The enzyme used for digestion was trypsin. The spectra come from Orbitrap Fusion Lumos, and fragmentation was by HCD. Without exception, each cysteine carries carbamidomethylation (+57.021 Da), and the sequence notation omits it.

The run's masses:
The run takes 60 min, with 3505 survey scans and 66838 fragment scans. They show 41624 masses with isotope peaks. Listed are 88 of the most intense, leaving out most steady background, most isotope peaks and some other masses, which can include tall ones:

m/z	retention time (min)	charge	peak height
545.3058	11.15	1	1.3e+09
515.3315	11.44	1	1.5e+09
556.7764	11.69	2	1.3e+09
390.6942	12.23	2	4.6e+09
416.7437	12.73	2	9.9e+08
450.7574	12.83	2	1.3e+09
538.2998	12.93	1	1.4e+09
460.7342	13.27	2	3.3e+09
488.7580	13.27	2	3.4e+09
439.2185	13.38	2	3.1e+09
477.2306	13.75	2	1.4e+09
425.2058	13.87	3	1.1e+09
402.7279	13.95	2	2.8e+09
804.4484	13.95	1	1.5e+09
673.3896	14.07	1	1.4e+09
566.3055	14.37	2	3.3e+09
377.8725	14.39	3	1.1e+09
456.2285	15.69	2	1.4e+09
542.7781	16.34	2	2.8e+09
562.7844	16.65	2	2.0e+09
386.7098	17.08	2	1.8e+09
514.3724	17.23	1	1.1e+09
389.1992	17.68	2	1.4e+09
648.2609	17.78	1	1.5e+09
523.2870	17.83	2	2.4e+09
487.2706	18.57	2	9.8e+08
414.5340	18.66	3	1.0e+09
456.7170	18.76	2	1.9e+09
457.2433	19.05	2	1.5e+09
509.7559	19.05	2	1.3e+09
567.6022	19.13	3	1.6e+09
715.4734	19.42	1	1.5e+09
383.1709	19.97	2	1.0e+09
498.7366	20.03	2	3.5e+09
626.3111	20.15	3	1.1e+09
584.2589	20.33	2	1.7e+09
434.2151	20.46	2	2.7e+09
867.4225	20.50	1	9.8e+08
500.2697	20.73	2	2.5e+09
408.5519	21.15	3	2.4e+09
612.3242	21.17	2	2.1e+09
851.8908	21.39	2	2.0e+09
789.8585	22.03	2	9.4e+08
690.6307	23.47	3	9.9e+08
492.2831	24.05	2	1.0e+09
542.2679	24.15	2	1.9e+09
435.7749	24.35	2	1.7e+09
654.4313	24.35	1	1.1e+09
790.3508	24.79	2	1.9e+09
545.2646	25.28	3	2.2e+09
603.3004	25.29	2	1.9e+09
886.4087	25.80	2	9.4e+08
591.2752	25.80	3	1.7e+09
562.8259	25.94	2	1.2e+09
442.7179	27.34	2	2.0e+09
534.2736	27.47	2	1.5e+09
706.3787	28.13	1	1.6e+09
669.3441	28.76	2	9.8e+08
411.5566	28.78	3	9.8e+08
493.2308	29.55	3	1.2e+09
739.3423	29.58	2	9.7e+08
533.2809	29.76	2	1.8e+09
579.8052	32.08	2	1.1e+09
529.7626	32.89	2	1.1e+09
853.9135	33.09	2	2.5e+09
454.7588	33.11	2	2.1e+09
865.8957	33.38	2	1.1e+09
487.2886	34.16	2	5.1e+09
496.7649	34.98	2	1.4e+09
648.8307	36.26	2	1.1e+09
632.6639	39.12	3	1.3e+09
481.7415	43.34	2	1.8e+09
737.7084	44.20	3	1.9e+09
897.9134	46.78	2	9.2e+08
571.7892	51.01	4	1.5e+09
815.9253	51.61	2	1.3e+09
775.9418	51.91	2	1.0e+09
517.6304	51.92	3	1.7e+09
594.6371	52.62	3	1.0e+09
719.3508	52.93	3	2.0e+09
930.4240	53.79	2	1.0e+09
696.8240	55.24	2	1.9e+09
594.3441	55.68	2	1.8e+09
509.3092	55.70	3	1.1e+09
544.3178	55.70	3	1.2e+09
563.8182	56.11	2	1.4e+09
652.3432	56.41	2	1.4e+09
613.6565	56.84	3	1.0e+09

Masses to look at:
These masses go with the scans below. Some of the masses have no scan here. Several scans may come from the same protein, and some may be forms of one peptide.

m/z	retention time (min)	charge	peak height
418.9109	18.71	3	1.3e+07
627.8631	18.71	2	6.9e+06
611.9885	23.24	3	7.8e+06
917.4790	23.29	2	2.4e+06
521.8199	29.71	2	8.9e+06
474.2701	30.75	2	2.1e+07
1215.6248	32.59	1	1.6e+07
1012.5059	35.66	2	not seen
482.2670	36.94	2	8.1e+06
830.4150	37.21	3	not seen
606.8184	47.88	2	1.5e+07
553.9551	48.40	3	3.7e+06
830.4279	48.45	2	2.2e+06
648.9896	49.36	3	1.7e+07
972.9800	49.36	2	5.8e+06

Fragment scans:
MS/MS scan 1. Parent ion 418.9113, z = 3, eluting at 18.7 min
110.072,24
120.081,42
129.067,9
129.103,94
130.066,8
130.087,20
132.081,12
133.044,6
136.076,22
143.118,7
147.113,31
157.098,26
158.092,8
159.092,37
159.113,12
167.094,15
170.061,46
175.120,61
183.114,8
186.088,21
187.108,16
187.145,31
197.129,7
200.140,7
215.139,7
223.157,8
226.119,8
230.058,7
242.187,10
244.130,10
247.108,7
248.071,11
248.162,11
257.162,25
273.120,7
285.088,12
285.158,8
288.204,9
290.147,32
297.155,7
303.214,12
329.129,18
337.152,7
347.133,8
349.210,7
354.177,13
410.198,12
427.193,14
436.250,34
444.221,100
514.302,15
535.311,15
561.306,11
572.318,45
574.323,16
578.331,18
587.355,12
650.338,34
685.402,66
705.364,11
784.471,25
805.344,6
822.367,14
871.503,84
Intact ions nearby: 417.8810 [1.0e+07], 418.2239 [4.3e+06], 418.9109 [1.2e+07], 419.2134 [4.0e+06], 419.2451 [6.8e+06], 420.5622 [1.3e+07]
Interpretation: VGAGVSVLKPGDR
ID confidence: 0.99
Ion assignments:
* 129.067 = GA internal
* 129.103 = a2
* 157.098 = b2
* 158.092 = y1-NH3
* 159.113 = VS-CO internal
* 175.120 = y1
* 186.088 = GAG internal
* 187.108 = VS internal
* 200.140 = a3
* 226.119 = GVS-H2O internal
* 242.187 = LK internal
* 244.130 = GVS internal
* 257.162 = a4
* 273.120 = y2-NH3
* 285.158 = b4
* 290.147 = y2
* 427.193 = y4-NH3
* 444.221 = y4
* 514.302 = y10^2
* 572.318 = y5
* 578.331 = y12^2
* 685.402 = y6
* 784.471 = y7
* 871.503 = y8

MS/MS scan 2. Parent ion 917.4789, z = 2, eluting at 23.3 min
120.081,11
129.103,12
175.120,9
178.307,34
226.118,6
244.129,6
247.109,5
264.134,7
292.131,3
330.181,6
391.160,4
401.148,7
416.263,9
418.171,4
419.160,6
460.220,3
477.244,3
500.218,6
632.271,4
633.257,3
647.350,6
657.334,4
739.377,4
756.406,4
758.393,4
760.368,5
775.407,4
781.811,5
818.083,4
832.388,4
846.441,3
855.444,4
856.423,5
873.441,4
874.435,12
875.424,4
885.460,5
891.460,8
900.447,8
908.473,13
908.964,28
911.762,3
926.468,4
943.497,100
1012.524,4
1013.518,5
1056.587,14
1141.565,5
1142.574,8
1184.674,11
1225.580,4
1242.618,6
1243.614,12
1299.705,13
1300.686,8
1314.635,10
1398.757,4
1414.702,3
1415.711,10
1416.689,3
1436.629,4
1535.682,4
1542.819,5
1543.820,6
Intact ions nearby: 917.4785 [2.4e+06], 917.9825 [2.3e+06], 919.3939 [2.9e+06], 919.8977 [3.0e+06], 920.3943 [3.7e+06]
Interpretation: QYGSVDKIPAQAVSNTR
ID confidence: 0.99
Ion assignments:
* 175.120 = y1
* 244.129 = DK internal
* 264.134 = a2
* 292.131 = b2
* 418.171 = b4-H2O
* 419.160 = b4-NH3
* 460.220 = y4-NH3
* 477.244 = y4
* 632.271 = b6-H2O
* 633.257 = b6-NH3
* 647.350 = y6
* 760.368 = b7-H2O
* 775.407 = y7
* 846.441 = y8
* 873.441 = b8-H2O
* 874.435 = b8-NH3
* 891.460 = b8
* 908.473 = precursor-H2O^2
* 908.964 = precursor-NH3^2
* 926.468 = y9-NH3
* 943.497 = y9
* 1056.587 = y10
* 1184.674 = y11
* 1299.705 = y12
* 1398.757 = y13
* 1542.819 = y15
* 1543.820 = y15+i

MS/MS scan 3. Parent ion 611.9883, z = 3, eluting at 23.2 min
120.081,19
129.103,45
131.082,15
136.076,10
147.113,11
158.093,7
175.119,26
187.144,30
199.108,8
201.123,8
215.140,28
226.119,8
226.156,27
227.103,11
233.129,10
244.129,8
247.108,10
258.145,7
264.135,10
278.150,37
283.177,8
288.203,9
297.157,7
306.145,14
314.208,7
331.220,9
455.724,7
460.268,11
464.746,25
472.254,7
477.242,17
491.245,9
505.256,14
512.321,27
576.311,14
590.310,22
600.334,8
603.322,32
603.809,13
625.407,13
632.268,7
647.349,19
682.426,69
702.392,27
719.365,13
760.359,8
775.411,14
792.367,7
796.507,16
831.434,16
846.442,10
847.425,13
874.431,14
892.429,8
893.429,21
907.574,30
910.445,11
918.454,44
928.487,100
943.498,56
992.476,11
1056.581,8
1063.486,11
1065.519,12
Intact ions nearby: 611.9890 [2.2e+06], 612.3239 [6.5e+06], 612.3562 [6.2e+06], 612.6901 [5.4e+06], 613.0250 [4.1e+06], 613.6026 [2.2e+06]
Same neutral mass as scan 2, at another charge and at about the same time. Shared peaks include that scan's y1, y4, y6, y7, y8, y9 and y10.
Interpretation: QYGSVDKIPAQAVSNTR
ID confidence: 0.99
Ion assignments:
* 136.076 = Y immonium
* 158.093 = y1-NH3
* 175.119 = y1
* 264.135 = a2
* 472.254 = y9^2
* 477.242 = y4
* 576.311 = y5
* 632.268 = b6-H2O
* 647.349 = y6
* 760.359 = b7-H2O
* 775.411 = y7
* 846.442 = y8
* 874.431 = b8-NH3
* 943.498 = y9
* 1056.581 = y10

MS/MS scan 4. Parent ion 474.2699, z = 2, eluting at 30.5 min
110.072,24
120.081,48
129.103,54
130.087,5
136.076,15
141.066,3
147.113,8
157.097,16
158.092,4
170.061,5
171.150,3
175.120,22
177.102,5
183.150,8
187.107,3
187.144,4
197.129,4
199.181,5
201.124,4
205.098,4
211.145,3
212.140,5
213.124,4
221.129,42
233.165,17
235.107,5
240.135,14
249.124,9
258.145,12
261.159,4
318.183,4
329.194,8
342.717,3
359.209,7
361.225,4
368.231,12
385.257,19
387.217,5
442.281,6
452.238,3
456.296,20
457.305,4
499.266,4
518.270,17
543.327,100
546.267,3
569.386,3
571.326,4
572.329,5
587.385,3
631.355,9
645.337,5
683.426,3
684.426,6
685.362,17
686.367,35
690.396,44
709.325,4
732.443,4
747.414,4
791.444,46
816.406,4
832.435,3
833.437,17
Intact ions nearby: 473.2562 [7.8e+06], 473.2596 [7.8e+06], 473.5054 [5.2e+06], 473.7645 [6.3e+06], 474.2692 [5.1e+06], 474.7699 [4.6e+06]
Interpretation: GVTFSAPLR
ID confidence: 0.99
Ion assignments:
* 120.081 = F immonium
* 129.103 = a2
* 157.097 = b2
* 158.092 = y1-NH3
* 175.120 = y1
* 183.150 = PL-CO internal
* 201.124 = VT internal
* 211.145 = PL internal
* 221.129 = TF-CO internal
* 235.107 = FS internal
* 240.135 = b3-H2O
* 249.124 = TF internal
* 258.145 = b3
* 368.231 = y3-NH3
* 385.257 = y3
* 387.217 = y7-H2O^2
* 456.296 = y4
* 543.327 = y5
* 690.396 = y6
* 791.444 = y7

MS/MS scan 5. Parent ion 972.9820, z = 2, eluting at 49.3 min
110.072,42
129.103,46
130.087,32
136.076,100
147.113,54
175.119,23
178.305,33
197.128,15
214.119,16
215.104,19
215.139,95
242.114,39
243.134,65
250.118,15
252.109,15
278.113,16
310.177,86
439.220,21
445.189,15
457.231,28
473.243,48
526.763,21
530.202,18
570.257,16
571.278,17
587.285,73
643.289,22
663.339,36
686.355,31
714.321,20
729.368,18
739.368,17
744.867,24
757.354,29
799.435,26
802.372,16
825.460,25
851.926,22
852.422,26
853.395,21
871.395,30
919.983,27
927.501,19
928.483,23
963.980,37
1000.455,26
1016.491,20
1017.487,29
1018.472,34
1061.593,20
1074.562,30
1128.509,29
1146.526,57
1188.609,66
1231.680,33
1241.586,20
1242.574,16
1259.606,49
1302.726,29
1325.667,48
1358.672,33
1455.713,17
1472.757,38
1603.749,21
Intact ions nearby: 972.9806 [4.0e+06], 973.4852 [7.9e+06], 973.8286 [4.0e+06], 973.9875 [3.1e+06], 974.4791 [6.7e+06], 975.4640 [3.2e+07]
Interpretation: EIVDYHNFQLVNYYK
ID confidence: 0.99
Ion assignments:
* 110.072 = H immonium
* 129.103 = y1-H2O
* 130.087 = y1-NH3
* 136.076 = Y immonium
* 147.113 = y1
* 214.119 = VN internal
* 215.104 = VD internal
* 215.139 = a2
* 243.134 = b2
* 250.118 = NY-CO internal
* 252.109 = HN internal
* 278.113 = NY internal
* 310.177 = y2
* 439.220 = b4-H2O
* 457.231 = b4
* 473.243 = y3
* 530.202 = DYHN internal
* 570.257 = y4-NH3
* 587.285 = y4
* 663.339 = y10^2
* 686.355 = y5
* 744.867 = y11^2
* 757.354 = b6
* 799.435 = y6
* 802.372 = y12^2
* 851.926 = y13^2
* 852.422 = y13^2+i
* 853.395 = b7-H2O
* 871.395 = b7
* 927.501 = y7
* 963.980 = precursor-H2O^2
* 1000.455 = b8-H2O
* 1018.472 = b8
* 1074.562 = y8
* 1128.509 = b9-H2O
* 1146.526 = b9
* 1188.609 = y9
* 1241.586 = b10-H2O
* 1242.574 = b10-NH3
* 1259.606 = b10
* 1325.667 = y10
* 1358.672 = b11
* 1455.713 = b12-NH3
* 1603.749 = y12

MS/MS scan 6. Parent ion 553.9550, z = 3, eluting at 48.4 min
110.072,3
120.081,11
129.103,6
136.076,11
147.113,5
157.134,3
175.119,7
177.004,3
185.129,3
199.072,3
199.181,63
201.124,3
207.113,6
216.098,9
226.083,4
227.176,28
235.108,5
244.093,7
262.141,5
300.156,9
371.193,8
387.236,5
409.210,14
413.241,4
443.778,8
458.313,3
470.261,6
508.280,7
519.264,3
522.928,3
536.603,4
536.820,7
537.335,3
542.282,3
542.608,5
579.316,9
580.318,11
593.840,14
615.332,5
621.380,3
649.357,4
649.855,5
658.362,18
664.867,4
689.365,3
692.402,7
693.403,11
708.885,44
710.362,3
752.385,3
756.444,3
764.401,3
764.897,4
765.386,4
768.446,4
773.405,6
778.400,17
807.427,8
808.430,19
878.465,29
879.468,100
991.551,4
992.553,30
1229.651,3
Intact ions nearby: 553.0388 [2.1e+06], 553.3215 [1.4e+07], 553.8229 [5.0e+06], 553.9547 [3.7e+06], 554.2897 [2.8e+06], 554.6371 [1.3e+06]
Interpretation: NETENWLLETVRR
ID confidence: 0.99
Ion assignments:
* 175.119 = y1
* 216.098 = a2
* 226.083 = b2-H2O
* 244.093 = b2
* 387.236 = y6^2
* 443.778 = y7^2
* 536.820 = y8^2
* 593.840 = y9^2
* 649.357 = y10-H2O^2
* 649.855 = y10-H2O^2+i
* 658.362 = y10^2
* 708.885 = y11^2
* 756.444 = y6-NH3
* 764.401 = y12-H2O^2
* 764.897 = y12-NH3^2
* 773.405 = y12^2

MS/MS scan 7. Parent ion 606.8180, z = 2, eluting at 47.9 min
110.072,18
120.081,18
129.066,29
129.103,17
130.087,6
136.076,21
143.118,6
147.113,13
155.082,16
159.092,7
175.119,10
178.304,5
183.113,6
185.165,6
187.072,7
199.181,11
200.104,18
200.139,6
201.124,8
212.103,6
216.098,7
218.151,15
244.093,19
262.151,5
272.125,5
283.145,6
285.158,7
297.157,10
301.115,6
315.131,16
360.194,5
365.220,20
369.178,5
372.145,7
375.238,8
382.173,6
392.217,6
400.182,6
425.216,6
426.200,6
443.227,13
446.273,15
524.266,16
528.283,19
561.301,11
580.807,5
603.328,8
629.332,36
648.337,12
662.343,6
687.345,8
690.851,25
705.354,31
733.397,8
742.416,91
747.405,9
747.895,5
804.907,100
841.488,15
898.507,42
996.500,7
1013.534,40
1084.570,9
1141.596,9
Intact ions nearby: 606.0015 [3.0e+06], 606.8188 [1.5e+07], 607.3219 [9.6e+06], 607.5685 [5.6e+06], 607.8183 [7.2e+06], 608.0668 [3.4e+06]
Interpretation: AGADGVLTYFAK
ID confidence: 0.99
Ion assignments:
* 120.081 = F immonium
* 129.066 = b2
* 129.103 = y1-H2O
* 130.087 = y1-NH3
* 136.076 = Y immonium
* 147.113 = y1
* 187.072 = AD internal
* 200.104 = b3
* 200.139 = y2-H2O
* 201.124 = y2-NH3
* 218.151 = y2
* 244.093 = GAD internal
* 272.125 = DGV internal
* 301.115 = GADG internal
* 315.131 = b4
* 365.220 = y3
* 528.283 = y4
* 629.332 = y5
* 742.416 = y6
* 841.488 = y7
* 898.507 = y8
* 996.500 = y9-NH3
* 1013.534 = y9
* 1084.570 = y10
* 1141.596 = y11
Likely interfering peptide: LLRDDRYDIYGLDIGSDAISR (4+, m/z 607.32): y1 175.119, y2 262.151, y3 375.238, y4 446.273, y5 561.301, y6 648.337, y7 705.354

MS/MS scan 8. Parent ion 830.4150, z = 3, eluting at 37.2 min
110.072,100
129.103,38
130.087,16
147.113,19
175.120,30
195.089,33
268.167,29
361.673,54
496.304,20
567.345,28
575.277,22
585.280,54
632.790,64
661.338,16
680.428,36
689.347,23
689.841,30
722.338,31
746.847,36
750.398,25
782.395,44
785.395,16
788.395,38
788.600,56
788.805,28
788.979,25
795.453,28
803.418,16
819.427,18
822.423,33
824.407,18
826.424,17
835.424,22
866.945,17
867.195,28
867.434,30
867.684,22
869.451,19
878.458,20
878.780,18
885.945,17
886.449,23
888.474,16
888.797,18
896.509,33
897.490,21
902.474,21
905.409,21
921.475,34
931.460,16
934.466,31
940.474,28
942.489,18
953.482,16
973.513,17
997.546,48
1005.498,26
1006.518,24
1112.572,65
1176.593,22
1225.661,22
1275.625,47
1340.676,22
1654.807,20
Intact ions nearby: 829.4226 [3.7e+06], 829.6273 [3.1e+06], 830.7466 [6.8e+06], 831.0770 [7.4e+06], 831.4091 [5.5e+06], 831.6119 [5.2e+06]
Interpretation: HGAYGVHLGQEDLDTTDLAAIHR
ID confidence: 0.99
Ion assignments:
* 110.072 = H immonium
* 175.120 = y1
* 195.089 = b2
* 361.673 = b7^2
* 496.304 = y4
* 567.345 = y5
* 575.277 = b11^2
* 585.280 = b6
* 632.790 = b12^2
* 680.428 = y6
* 722.338 = b7
* 746.847 = b14^2
* 795.453 = y7
* 824.407 = precursor-H2O^3
* 835.424 = b8
* 896.509 = y8
* 905.409 = b17^2
* 997.546 = y9
* 1112.572 = y10
* 1176.593 = y22^2
* 1225.661 = y11
* 1340.676 = y12
* 1654.807 = y15

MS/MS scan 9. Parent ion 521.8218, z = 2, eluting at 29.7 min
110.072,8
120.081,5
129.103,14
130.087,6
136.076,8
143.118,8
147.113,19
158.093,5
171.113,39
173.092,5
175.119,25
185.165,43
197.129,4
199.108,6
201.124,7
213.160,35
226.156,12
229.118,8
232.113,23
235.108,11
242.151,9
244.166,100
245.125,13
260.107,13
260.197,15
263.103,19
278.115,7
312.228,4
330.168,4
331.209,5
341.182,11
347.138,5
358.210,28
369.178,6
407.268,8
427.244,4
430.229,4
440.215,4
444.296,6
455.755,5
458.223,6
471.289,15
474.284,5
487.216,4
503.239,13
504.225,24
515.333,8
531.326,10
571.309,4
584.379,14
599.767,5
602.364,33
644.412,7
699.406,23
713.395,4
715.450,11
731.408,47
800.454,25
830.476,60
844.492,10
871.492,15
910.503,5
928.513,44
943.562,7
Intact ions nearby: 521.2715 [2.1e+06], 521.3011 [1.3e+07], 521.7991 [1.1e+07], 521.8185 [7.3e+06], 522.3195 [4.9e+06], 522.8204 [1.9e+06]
Interpretation: VLVESAIVGR
ID confidence: 0.90
Ion assignments:
* 158.093 = y1-NH3
* 175.119 = y1
* 185.165 = a2
* 213.160 = b2
* 312.228 = b3
* 331.209 = y3
* 444.296 = y4
* 515.333 = y5
* 602.364 = y6
* 713.395 = y7-H2O
* 731.408 = y7
* 830.476 = y8
* 943.562 = y9
Likely interfering peptide: LGATDLINPK (2+, m/z 521.30): y1 147.113, b2 171.113, b3 242.151, y2 244.166, y3 358.210, b5 458.223, b6 571.309, y5 584.379, y6 699.406, y7 800.454, y8 871.492, y9 928.513

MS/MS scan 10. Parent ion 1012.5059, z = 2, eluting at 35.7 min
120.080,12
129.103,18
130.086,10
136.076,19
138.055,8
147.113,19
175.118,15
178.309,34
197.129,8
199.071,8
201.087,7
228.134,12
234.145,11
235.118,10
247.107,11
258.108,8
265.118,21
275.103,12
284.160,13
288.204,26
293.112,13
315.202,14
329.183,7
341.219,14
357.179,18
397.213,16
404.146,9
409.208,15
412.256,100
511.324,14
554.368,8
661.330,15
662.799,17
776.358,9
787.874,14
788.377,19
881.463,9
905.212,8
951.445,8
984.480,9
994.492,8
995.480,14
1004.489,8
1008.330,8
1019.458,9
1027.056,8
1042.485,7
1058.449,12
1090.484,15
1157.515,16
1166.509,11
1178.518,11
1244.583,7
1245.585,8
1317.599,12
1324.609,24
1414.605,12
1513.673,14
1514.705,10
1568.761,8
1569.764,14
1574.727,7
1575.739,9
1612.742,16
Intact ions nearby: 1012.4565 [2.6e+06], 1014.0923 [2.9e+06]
Interpretation: VGAEVDEGEDYIHVVPPAK
ID confidence: 0.90
Ion assignments:
* 129.103 = a2
* 130.086 = y1-NH3
* 136.076 = Y immonium
* 147.113 = y1
* 228.134 = b3
* 258.108 = GAE internal
* 315.202 = y3
* 329.183 = a4
* 357.179 = b4
* 412.256 = y4
* 511.324 = y5
* 1414.605 = b13
* 1513.673 = b14
* 1568.761 = y14
* 1569.764 = y14+i
* 1612.742 = b15

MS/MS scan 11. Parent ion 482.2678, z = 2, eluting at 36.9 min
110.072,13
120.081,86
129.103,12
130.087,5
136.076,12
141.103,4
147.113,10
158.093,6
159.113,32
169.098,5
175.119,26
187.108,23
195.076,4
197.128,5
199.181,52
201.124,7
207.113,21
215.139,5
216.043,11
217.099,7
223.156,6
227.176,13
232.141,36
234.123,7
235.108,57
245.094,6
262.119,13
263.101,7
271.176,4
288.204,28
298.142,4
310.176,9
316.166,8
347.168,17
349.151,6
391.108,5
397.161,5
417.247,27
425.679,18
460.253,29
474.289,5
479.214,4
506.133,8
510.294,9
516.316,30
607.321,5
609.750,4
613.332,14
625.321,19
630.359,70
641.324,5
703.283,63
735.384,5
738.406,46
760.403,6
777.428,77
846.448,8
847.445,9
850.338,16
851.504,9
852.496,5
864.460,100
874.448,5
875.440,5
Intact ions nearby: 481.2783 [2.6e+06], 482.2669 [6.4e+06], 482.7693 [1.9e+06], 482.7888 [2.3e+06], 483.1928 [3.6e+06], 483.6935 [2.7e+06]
Interpretation: VSFNVELR
ID confidence: 0.99
Ion assignments:
* 120.081 = F immonium
* 158.093 = y1-NH3
* 159.113 = a2
* 169.098 = b2-H2O
* 175.119 = y1
* 187.108 = b2
* 207.113 = SF-CO internal
* 217.099 = SF-H2O internal
* 234.123 = FN-CO internal
* 235.108 = SF internal
* 262.119 = FN internal
* 271.176 = y2-NH3
* 288.204 = y2
* 316.166 = b3-H2O
* 349.151 = SFN internal
* 417.247 = y3
* 516.316 = y4
* 613.332 = y5-NH3
* 630.359 = y5
* 760.403 = y6-NH3
* 777.428 = y6
* 846.448 = y7-H2O
* 864.460 = y7

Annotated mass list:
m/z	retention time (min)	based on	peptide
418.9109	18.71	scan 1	VGAGVSVLKPGDR
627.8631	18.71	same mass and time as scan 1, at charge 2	VGAGVSVLKPGDR
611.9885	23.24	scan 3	QYGSVDKIPAQAVSNTR
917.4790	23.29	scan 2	QYGSVDKIPAQAVSNTR
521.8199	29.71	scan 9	VLVESAIVGR
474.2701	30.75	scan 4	GVTFSAPLR
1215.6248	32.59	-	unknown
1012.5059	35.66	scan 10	VGAEVDEGEDYIHVVPPAK
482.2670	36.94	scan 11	VSFNVELR
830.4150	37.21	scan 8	HGAYGVHLGQEDLDTTDLAAIHR
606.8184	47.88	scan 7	AGADGVLTYFAK
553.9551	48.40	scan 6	NETENWLLETVRR
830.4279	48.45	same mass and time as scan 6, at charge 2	NETENWLLETVRR
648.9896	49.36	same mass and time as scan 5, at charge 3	EIVDYHNFQLVNYYK
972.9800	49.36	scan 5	EIVDYHNFQLVNYYK